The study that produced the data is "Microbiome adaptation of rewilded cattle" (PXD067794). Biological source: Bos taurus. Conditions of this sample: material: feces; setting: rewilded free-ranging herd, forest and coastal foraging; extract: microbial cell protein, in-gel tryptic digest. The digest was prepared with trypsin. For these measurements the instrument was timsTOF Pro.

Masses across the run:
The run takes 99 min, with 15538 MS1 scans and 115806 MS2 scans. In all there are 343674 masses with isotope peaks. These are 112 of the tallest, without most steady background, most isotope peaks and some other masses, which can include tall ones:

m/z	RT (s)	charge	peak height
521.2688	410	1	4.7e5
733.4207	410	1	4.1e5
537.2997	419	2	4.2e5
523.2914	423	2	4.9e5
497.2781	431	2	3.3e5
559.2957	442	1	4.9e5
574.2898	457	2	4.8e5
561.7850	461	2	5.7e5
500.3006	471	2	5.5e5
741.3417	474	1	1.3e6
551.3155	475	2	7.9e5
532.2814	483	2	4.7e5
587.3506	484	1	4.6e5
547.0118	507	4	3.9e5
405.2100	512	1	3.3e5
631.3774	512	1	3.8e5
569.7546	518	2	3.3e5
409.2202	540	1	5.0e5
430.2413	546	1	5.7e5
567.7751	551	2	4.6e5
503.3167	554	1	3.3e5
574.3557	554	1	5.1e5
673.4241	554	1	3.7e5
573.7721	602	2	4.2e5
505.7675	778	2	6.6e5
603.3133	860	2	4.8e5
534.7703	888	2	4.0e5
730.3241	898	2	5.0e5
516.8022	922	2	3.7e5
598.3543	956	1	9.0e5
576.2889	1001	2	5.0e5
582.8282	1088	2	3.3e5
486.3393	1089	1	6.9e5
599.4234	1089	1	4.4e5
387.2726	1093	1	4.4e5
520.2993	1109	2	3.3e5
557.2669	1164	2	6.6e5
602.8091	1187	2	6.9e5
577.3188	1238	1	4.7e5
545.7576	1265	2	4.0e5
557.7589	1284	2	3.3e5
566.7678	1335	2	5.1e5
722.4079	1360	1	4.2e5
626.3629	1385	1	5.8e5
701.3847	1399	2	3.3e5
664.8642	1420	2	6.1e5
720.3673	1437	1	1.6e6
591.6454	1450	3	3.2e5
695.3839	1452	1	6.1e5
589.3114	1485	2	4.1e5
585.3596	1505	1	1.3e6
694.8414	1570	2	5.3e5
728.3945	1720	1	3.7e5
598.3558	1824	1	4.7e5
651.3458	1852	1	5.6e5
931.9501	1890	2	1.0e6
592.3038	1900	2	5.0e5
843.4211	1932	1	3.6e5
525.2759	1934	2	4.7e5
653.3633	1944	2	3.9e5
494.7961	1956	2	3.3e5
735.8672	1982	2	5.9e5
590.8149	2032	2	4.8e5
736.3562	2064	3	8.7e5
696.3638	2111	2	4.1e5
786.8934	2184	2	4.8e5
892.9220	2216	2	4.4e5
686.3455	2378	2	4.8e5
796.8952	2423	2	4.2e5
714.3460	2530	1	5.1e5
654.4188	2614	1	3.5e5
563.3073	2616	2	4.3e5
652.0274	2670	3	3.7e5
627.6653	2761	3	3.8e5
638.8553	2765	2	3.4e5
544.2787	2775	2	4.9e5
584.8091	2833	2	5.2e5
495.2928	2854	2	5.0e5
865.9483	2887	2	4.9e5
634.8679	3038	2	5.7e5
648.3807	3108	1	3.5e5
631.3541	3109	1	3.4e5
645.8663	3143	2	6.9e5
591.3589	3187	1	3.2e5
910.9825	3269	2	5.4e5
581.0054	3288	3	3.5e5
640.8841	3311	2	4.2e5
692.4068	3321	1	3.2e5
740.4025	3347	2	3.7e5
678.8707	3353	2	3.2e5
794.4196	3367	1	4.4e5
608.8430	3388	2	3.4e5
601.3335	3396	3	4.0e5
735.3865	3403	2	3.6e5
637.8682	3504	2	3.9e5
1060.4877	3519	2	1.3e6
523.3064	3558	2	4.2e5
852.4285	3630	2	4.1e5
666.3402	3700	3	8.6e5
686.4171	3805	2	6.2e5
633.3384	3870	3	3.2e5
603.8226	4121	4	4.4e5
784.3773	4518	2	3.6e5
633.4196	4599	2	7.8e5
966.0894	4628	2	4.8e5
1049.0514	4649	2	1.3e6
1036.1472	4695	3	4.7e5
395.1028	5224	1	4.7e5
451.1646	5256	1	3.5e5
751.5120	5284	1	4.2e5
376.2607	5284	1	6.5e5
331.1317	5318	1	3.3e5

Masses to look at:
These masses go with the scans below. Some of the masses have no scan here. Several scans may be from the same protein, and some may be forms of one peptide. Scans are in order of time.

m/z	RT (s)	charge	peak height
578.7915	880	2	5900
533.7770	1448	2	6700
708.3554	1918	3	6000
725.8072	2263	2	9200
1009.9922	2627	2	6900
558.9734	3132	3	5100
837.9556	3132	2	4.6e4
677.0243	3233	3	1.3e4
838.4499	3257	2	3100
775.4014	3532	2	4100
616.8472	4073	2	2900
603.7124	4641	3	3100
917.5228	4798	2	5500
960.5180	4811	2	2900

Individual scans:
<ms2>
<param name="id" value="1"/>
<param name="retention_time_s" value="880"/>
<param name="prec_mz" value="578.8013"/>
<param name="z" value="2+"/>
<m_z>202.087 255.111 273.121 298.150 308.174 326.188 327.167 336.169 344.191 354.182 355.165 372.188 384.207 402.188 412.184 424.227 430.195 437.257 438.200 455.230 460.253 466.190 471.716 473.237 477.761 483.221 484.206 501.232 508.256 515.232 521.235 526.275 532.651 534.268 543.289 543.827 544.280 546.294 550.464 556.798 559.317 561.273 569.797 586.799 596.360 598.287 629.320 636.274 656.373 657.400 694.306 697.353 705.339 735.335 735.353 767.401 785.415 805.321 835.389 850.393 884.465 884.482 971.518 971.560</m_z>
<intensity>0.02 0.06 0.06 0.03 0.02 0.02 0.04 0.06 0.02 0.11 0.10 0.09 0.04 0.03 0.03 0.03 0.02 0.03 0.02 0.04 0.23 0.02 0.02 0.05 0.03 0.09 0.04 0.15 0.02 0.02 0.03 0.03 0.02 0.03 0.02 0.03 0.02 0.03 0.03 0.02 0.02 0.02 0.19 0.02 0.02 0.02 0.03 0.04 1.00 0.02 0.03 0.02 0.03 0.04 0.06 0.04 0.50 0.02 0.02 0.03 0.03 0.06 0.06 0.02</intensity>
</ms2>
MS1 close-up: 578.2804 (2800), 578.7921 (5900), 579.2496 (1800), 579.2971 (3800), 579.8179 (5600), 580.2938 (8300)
Fragment assignments:
- y4, 460.25
- y5 +V, 559.32
- y6 +P, 656.37
- y7 +E, 785.42
- y8 +V, 884.48
- y9 +S, 971.52
- y10(2+) +N, 543.29
- b3 +ANS, 273.12
- b4 +V, 372.19
- b5 +E, 501.23
- b6 +P, 598.29
- b7 +V, 697.35
- y7-H2O, 767.40
- y7-H2O(2+), 384.21
- b3-H2O, 255.11
- b4-H2O, 354.18
- b4-NH3, 355.17
- b5-H2O, 483.22
- b5-NH3, 484.21
- a4, 344.19
- a5, 473.24
- p-H2O(2+), 569.80
- int. NSVE, 430.20
Leading candidate: ANSVEPVPSTR
Chance of being right: 99%
Protein: Villin-1 (VIL1, Q3SZP7)

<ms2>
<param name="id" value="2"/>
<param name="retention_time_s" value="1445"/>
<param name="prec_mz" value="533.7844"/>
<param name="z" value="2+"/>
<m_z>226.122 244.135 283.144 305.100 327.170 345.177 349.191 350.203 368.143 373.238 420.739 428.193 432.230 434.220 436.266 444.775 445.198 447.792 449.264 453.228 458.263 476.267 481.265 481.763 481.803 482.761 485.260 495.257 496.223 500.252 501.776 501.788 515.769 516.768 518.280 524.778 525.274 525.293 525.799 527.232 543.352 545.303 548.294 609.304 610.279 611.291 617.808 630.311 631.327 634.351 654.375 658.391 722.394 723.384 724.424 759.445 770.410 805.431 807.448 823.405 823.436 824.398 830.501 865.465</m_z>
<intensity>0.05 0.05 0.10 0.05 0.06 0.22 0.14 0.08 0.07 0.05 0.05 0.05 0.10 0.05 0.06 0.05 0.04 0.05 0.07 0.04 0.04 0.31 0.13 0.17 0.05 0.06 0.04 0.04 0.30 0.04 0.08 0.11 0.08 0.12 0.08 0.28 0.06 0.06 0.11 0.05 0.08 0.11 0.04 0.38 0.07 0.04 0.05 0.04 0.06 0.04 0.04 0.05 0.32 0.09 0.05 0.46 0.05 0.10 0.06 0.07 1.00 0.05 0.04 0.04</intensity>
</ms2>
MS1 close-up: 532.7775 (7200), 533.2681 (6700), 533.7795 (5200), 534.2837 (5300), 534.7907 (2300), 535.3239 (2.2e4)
Fragment assignments:
- y2 +W[Oxidation]K, 349.19
- y3 +M[Oxidation], 496.22
- y4 +I, 609.30
- y5 +I, 722.39
- y6 +T, 823.44
- y7(2+) +K, 476.27
- b3 +DKT, 345.18
- b4 +I, 458.26
- y5-CH4SO, 658.39
- y6-CH4SO, 759.45
- y6-H2O, 805.43
- b2-H2O, 226.12
- b3-H2O, 327.17
- p-CH4SO(2+), 501.79
- p-H2O(2+), 524.78
- p-NH3(2+), 525.27
Leading candidate: DKTIIM[Oxidation]W[Oxidation]K
Chance of being right: 75%
Protein: Small ribosomal subunit protein RACK1 (RACK1, P63243), if the peptide is right

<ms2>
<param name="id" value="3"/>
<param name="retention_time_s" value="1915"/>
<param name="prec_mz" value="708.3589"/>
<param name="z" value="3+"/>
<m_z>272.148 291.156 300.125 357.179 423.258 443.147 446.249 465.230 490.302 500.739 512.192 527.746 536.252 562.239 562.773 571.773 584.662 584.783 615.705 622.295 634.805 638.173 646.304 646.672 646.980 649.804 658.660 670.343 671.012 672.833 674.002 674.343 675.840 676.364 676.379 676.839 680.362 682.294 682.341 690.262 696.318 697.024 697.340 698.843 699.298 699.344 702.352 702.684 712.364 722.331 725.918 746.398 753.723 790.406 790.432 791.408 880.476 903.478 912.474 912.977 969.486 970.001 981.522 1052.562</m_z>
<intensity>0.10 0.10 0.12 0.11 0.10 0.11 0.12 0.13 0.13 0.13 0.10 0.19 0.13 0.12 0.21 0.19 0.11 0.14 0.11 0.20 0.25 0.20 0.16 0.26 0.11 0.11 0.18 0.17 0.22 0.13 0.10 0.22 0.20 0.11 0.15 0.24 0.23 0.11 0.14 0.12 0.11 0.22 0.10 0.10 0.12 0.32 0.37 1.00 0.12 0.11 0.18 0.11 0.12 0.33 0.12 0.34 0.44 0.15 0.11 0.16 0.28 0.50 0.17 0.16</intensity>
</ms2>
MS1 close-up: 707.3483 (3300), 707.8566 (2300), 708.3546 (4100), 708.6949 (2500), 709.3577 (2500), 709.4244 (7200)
Fragment assignments:
- y3 +YLK, 423.26
- y5 +QE, 680.36
- y7 +TV, 880.48
- y8 +T, 981.52
- y9 +A, 1052.56
- y13(2+), 725.92
- y14(2+) +E, 790.43
- y16(2+) +ED, 912.47
- y17(2+) +N, 969.49
- y18(3+) +A, 670.34
- b3 +NAN, 300.13
- b9(2+), 500.74
- b10(2+) +A, 536.25
- b11(2+) +A, 571.77
- b12(2+) +T, 622.30
- b13(2+) +T, 672.83
- y16-H2O(2+), 903.48
- b10-NH3(2+), 527.75
- b11-H2O(2+), 562.77
- p-H2O(3+), 702.35
- p-NH3(3+), 702.68
- y16(2+) M+1, 912.98
Leading candidate: NANEDEKKAAATTVQEYLK
Chance of being right: 99%
Protein: Villin-1 (VIL1, Q3SZP7)

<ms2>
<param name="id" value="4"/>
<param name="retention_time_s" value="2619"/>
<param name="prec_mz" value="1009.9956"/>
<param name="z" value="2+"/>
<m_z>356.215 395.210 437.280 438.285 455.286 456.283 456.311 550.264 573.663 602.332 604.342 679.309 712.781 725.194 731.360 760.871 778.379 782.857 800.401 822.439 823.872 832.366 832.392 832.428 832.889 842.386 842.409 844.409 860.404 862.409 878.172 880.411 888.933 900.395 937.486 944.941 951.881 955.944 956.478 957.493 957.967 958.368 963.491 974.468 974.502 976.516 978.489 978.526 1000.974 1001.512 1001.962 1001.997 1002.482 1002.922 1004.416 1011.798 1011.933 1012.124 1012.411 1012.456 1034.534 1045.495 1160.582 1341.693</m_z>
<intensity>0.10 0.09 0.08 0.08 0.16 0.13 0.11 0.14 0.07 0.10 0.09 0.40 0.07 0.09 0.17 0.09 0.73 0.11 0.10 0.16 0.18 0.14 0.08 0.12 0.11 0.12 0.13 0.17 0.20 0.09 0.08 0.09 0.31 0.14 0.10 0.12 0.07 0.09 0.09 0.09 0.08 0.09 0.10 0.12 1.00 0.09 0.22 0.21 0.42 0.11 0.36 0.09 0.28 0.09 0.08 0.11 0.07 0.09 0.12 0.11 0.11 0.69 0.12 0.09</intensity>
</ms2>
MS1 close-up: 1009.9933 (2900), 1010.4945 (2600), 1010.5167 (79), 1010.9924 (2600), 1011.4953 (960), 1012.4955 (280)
Fragment assignments: no assignments
Leading candidate: no peptide assigned

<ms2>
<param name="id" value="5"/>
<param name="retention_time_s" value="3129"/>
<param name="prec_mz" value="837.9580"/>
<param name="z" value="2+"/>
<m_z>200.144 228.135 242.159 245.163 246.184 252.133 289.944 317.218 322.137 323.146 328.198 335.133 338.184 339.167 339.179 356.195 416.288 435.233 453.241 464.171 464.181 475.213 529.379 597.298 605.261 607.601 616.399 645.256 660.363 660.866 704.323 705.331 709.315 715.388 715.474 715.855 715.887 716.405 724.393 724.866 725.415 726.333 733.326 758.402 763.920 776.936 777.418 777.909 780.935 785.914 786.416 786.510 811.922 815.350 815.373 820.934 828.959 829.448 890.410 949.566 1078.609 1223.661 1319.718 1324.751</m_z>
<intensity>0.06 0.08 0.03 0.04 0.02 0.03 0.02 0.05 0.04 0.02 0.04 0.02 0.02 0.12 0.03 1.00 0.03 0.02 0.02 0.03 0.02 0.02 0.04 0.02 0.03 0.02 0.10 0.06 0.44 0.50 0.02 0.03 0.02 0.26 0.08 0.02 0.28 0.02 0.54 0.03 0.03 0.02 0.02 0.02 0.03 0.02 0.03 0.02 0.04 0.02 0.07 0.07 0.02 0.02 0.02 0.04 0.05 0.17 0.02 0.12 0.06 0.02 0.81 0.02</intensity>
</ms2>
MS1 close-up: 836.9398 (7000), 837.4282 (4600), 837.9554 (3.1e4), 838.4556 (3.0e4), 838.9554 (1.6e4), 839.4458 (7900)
Fragment assignments:
- y2 +VK, 246.18
- y3 +A, 317.22
- y4 +V, 416.29
- y5 +L, 529.38
- y6 +S, 616.40
- y7 +V, 715.47
- y8 +A, 786.51
- y9 +Y, 949.57
- y10 +E, 1078.61
- y13 +PGS, 1319.72
- y13(2+), 660.36
- y14(2+) +Q, 724.39
- y15(2+) +L, 780.94
- b2 +NL, 228.14
- b3 +Q, 356.20
- b4 +P, 453.24
- b6 +GS, 597.30
- b7 +E, 726.33
- y14-H2O(2+), 715.39
- y14-NH3(2+), 715.89
- b3-H2O, 338.18
- b3-NH3, 339.17
- b4-H2O, 435.23
- b7-NH3, 709.32
- a3, 328.20
- p-H2O(2+), 828.96
- p-NH3(2+), 829.45
- y13(2+) M+1, 660.87
Leading candidate: NLQPGSEYAVSLVAVK
Chance of being right: 99%
Protein: Fibronectin (FN1, P07589)

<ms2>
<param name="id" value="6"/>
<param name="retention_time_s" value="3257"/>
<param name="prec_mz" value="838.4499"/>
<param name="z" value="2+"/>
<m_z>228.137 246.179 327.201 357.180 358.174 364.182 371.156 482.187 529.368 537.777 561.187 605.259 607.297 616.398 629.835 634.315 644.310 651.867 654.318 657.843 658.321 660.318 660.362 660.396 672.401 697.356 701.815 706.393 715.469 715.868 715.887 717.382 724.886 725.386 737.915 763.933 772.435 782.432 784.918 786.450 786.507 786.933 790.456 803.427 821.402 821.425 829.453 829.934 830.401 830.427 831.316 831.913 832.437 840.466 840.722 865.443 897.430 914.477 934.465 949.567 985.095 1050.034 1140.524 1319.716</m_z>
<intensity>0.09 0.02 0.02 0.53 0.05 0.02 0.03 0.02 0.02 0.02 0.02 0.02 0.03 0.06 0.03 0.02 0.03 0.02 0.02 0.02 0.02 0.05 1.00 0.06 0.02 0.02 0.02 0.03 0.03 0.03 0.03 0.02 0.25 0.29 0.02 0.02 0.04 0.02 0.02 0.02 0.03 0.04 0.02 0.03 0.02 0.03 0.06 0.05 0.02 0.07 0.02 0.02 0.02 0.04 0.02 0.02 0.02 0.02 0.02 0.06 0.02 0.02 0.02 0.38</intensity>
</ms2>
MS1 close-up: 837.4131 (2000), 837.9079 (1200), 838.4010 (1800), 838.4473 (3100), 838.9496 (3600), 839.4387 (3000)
Against scan 5, the neutral mass is about 0.98 Da heavier. Shared peaks include that scan's y2, y5, y6, y7, y8, y9, y13 and y13(2+). Shifted by that mass, divided by the ion's charge: that scan's b3 to 357.18, y14(2+) to 724.89.
Fragment assignments:
- y2 +VK, 246.18
- y5 +LVA, 529.37
- y6 +S, 616.40
- y7 +V, 715.47
- y8 +A, 786.51
- y9 +Y, 949.57
- y13, 1319.72
- y13(2+), 660.36
- y14(2+) +Q[Deamidated], 724.89
- b3 +NLQ[Deamidated], 357.18
- p-NH3(2+), 829.93
- int. Q[Deamidated]PGS, 371.16
- y14(2+) M+1, 725.39
Leading candidate: NLQ[Deamidated]PGSEYAVSLVAVK
Chance of being right: 99%
Protein: Fibronectin (FN1, P07589)

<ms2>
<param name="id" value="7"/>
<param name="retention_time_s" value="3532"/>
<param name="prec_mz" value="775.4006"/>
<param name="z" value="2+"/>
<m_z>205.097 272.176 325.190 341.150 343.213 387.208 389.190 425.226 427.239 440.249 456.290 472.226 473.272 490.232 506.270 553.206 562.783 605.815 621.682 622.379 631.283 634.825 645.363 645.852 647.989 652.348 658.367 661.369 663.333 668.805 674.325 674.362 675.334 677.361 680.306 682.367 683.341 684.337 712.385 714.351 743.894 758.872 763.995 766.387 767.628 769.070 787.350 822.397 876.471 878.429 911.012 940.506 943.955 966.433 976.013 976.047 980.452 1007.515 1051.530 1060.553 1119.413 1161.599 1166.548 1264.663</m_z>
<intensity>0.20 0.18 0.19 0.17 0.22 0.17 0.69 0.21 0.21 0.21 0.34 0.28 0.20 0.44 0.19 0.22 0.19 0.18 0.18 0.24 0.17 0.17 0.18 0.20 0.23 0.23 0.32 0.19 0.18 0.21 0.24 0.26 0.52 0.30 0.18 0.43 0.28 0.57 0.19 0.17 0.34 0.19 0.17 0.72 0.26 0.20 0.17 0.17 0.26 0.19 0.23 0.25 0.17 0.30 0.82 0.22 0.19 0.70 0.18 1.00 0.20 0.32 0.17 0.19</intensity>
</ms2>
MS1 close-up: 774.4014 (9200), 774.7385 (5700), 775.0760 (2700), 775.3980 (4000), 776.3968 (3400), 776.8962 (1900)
Fragment assignments:
- y2 +PR, 272.18
- y4 +AL, 456.29
- y5 +W[Oxidation], 658.37
- y7 +AF, 876.47
- y9 +PS, 1060.55
- y10 +T, 1161.60
- y12(2+) +GM[Oxidation], 683.34
- b4, 389.19
- b5 +T, 490.23
- b7 +PS, 674.33
- b5-H2O, 472.23
- p-H2O(2+), 766.39
Leading candidate: ALGM[Oxidation]TPSAFW[Oxidation]ALPR
Chance of being right: 90%
Protein: Villin-1 (VIL1, Q3SZP7)

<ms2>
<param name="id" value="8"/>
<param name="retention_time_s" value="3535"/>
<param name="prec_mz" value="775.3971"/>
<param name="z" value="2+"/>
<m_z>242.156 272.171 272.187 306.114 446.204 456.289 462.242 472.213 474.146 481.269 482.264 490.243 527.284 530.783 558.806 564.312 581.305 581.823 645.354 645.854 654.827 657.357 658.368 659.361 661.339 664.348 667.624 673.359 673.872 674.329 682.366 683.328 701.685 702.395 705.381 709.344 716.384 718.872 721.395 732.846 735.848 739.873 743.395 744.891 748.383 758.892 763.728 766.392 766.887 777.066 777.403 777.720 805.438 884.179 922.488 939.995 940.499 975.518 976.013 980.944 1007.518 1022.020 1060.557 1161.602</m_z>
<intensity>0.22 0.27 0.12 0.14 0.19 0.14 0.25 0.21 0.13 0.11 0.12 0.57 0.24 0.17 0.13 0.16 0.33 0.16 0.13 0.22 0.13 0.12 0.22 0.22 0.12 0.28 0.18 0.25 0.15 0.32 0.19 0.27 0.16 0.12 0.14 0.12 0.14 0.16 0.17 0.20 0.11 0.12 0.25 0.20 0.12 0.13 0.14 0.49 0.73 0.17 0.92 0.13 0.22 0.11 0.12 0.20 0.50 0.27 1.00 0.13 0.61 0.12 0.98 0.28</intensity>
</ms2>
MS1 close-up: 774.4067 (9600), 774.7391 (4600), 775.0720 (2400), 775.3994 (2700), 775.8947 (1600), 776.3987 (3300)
Same precursor as scan 7 and at about the same time. Recurring here: that scan's b7, y2, y4, y5, y9, y10 and y12(2+).
Fragment assignments:
- y2 +PR, 272.17
- y4 +AL, 456.29
- y5 +W[Oxidation], 658.37
- y6 +F, 805.44
- y8(2+) +SA, 482.26
- y9 +P, 1060.56
- y9(2+), 530.78
- y10 +T, 1161.60
- y10(2+), 581.31
- y11(2+) +M[Oxidation], 654.83
- y12(2+) +G, 683.33
- y13(2+) +L, 739.87
- b7, 674.33
- b5-H2O, 472.21
- p-CH4SO(2+), 743.40
- p-H2O(2+), 766.39
- p-NH3(2+), 766.89
- int. GM[Oxidation]T, 306.11
Leading candidate: ALGM[Oxidation]TPSAFW[Oxidation]ALPR
Chance of being right: 90%
Protein: Villin-1 (VIL1, Q3SZP7)

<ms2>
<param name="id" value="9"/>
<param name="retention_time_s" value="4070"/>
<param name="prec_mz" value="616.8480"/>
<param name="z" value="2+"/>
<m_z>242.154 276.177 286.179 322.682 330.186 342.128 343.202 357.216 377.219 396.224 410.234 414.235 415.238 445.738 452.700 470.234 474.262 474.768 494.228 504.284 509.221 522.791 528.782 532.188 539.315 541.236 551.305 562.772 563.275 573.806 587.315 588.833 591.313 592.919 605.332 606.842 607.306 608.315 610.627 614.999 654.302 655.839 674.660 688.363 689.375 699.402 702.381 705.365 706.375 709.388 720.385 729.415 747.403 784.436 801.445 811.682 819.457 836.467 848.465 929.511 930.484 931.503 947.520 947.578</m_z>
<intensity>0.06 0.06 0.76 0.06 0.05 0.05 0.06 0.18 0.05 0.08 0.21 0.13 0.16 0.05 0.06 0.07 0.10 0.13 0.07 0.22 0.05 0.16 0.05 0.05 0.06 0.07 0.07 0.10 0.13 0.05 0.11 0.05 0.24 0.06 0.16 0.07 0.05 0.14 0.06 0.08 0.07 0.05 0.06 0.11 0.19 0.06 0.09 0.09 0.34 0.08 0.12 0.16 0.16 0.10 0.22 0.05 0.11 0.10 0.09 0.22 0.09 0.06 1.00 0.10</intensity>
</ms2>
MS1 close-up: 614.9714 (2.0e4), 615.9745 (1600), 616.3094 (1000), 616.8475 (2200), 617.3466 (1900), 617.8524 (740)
Fragment assignments:
- y3 +PLG, 286.18
- y4 +Q, 414.24
- y7 +TTL, 729.42
- b4, 357.22
- b5 +F, 504.28
- b6 +T, 605.33
- b7 +T, 706.38
- b8 +L, 819.46
- b9 +Q, 947.52
- y4-H2O, 396.22
- b6-H2O, 587.32
- b7-H2O, 688.36
- b8-H2O, 801.45
- b9-H2O, 929.51
- b9-NH3, 930.48
Leading candidate: VTGVFTTLQPLG
Chance of being right: 99%
Protein: Fibronectin (FN1, P07589)

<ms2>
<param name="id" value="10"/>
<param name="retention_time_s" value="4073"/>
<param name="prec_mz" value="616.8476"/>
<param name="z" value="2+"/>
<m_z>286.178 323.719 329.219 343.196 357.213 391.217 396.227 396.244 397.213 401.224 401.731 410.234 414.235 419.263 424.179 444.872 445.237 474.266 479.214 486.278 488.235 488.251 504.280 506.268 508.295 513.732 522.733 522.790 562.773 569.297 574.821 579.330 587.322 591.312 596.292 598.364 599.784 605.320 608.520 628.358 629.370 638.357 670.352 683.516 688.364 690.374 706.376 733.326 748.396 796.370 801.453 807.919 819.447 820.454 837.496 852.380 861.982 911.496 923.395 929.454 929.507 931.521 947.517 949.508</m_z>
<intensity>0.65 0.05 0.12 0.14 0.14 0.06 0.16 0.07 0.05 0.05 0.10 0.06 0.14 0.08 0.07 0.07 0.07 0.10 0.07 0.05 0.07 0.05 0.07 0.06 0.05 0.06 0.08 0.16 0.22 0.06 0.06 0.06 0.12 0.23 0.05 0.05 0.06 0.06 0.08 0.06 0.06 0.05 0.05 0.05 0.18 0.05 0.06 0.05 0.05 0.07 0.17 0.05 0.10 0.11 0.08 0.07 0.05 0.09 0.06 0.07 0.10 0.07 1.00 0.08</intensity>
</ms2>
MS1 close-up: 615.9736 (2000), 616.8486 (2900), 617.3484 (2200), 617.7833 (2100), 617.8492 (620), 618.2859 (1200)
The same precursor as scan 9 and at about the same time. The peaks in common include that scan's b4, b5, b6, b7, b8, b9, y3 and y4.
Fragment assignments:
- y3 +PLG, 286.18
- y4 +Q, 414.24
- y6 +TL, 628.36
- b4, 357.21
- b5 +F, 504.28
- b6 +T, 605.32
- b7 +T, 706.38
- b8 +L, 819.45
- b9 +Q, 947.52
- y4-NH3, 397.21
- b5-H2O, 486.28
- b6-H2O, 587.32
- b7-H2O, 688.36
- b8-H2O, 801.45
- b9-H2O, 929.51
- a4, 329.22
- int. TLQ, 343.20
Leading candidate: VTGVFTTLQPLG
Chance of being right: 99%
Protein: Fibronectin (FN1, P07589)

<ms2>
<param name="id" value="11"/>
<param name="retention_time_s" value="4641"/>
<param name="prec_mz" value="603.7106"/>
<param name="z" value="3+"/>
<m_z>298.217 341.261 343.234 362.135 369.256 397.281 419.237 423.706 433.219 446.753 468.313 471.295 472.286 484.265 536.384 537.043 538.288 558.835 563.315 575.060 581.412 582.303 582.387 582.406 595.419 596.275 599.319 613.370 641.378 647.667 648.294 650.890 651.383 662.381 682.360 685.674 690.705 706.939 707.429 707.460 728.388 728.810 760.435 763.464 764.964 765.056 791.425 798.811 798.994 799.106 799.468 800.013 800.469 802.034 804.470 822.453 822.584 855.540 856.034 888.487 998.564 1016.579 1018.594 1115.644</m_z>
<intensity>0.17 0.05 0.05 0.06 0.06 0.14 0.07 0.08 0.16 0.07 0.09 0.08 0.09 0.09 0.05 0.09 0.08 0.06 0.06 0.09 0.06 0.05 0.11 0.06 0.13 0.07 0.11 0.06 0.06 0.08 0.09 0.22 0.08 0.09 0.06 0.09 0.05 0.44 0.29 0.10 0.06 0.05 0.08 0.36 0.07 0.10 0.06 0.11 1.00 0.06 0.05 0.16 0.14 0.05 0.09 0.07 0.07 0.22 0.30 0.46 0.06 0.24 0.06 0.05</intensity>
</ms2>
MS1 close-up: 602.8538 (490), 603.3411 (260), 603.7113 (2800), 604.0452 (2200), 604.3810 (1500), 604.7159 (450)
Fragment assignments:
- y4, 563.32
- y5 +V, 662.38
- y6 +E, 791.43
- y7 +P, 888.49
- y8 +K, 1016.58
- y9 +V, 1115.64
- y12(2+) +LAL, 706.94
- y13(2+) +L, 763.46
- y14(2+) +A, 798.99
- y15(2+) +L, 855.54
- b4, 397.28
- b6 +LA, 581.41
- y3-H2O, 343.23
- y8-H2O, 998.56
- y11-H2O(2+), 641.38
- y15(2+) M+1, 856.03
Leading candidate: VLALLALVKPEVW[Oxidation]TLK
Chance of being right: 75%
Protein: Proteasome activator complex subunit 2 (PSME2, Q5E9G3), if the peptide is right

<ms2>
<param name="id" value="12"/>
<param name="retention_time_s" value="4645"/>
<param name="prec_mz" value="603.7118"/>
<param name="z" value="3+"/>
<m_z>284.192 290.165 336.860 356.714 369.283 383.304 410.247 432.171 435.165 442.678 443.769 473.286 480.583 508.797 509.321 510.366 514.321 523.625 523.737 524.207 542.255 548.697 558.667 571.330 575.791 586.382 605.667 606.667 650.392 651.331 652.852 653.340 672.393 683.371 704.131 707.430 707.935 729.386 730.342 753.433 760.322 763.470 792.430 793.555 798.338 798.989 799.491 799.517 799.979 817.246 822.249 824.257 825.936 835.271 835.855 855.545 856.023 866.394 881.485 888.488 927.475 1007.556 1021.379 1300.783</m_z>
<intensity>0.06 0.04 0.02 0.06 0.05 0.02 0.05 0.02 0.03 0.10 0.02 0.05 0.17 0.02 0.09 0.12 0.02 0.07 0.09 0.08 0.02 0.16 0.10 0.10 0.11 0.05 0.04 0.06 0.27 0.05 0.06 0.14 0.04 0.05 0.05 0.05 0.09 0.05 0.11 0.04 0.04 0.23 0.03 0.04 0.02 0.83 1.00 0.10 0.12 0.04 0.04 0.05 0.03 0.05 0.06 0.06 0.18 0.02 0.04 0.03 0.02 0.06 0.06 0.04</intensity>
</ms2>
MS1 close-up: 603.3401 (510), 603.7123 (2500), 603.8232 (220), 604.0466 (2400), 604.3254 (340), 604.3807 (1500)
Fragment assignments:
- y7, 888.49
- y8(2+) +K, 508.80
- y11(2+) +ALV, 650.39
- y13(2+) +LL, 763.47
- y13(3+), 509.32
- y14(2+) +A, 798.99
- y15(2+) +L, 855.55
- b3 +VLA, 284.19
- b5 +LL, 510.37
- b8 +ALV, 793.56
- y14(2+) M+1, 799.49
Leading candidate: VLALLALVKPEVW[Oxidation]TLK
Chance of being right: 35%
Protein: Proteasome activator complex subunit 2 (PSME2, Q5E9G3), if the peptide is right

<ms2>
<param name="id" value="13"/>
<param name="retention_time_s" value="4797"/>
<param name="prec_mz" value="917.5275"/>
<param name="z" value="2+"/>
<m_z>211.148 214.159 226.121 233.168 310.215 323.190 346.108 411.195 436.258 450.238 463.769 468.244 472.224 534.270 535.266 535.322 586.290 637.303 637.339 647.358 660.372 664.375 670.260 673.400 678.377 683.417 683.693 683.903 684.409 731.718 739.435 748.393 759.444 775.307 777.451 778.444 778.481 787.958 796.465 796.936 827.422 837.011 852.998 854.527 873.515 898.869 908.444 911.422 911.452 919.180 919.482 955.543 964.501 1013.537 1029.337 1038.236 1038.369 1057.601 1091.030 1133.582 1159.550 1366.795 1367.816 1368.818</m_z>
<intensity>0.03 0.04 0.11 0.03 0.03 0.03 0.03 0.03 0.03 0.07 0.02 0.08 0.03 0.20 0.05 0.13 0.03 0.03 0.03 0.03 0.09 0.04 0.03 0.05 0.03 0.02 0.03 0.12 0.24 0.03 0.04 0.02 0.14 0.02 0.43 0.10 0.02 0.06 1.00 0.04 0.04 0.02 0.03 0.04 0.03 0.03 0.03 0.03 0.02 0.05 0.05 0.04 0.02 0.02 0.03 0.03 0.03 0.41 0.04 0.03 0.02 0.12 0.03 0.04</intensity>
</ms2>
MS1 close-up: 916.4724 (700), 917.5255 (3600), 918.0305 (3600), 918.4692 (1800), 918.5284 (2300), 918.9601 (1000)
Fragment assignments:
- y4, 534.27
- y5 +L, 647.36
- y7 +LL, 873.52
- y9 +PS, 1057.60
- y12 +PLV, 1366.80
- y12(2+), 683.90
- y14(2+) +PQ, 796.47
- y15(2+) +L, 853.00
- b4, 468.24
- b6 +PL, 678.38
- b7 +V, 777.45
- y13-NH3(2+), 739.44
- y14-NH3(2+), 787.96
- b4-H2O, 450.24
- b6-H2O, 660.37
- b7-H2O, 759.44
- int. PQPLV, 535.32
Leading candidate: ELPQPLVPSLLLPDFR
Chance of being right: 99%
Protein: Rho GTPase activating protein 9 (ARHGAP9, E1BCC1)

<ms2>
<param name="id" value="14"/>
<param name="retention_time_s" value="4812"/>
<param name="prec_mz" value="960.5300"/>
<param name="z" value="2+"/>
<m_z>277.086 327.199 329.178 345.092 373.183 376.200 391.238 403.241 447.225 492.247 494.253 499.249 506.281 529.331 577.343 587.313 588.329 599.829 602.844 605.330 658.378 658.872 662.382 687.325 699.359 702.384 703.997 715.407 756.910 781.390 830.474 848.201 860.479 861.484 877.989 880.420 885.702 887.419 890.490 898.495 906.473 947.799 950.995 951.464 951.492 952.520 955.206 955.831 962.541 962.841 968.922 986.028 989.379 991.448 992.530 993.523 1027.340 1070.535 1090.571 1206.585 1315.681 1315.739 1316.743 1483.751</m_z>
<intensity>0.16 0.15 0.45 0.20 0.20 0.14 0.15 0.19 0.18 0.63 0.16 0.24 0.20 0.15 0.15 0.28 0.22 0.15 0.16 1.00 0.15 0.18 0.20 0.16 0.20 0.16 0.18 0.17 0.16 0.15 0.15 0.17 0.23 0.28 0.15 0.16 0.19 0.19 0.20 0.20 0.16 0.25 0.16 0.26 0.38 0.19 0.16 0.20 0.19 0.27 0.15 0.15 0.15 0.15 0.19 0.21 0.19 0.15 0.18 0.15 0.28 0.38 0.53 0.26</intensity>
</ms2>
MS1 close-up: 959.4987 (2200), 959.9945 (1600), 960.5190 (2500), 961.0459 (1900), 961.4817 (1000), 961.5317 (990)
Fragment assignments:
- y3 +SNR, 376.20
- y8, 992.53
- y11 +PIL, 1315.74
- y11(2+), 658.38
- y14(2+) +QYL, 860.48
- b3 +TVQ, 329.18
- b4 +Y, 492.25
- b5 +L, 605.33
- b6 +P, 702.38
- b5-H2O, 587.31
- y11 M+1, 1316.74
Leading candidate: TVQYLPILFIDQLSNR
Chance of being right: 90%
Protein: Lipid scramblase CLPTM1L (CLPTM1L, A2VE61)

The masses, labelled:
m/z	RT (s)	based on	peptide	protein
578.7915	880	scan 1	ANSVEPVPSTR	VIL1
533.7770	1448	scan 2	DKTIIM[Oxidation]W[Oxidation]K (uncertain)	RACK1, if the peptide is right
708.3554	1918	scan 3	NANEDEKKAAATTVQEYLK	VIL1
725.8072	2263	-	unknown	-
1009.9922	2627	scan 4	unknown	-
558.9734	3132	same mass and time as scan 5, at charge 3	NLQPGSEYAVSLVAVK	FN1
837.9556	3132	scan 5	NLQPGSEYAVSLVAVK	FN1
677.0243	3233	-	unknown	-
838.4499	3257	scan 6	NLQ[Deamidated]PGSEYAVSLVAVK	FN1
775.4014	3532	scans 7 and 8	ALGM[Oxidation]TPSAFW[Oxidation]ALPR	VIL1
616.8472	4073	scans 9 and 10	VTGVFTTLQPLG	FN1
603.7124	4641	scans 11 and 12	VLALLALVKPEVW[Oxidation]TLK (uncertain)	PSME2, if the peptide is right
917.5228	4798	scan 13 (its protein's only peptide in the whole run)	ELPQPLVPSLLLPDFR	ARHGAP9 (rests on one peptide)
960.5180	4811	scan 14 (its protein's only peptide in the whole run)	TVQYLPILFIDQLSNR	CLPTM1L (rests on one peptide)

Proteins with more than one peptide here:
- Scans 1, 3, 7 and 8: 3 peptides of Villin-1 (VIL1, Q3SZP7). These scans cover residues 506-516, 665-683 and 801-814 of its 827 residues.
- Scans 5, 6, 9 and 10: 2 peptides of Fibronectin (FN1, P07589). These scans cover residues 1056-1071 and 1079-1090 of its 2478 residues.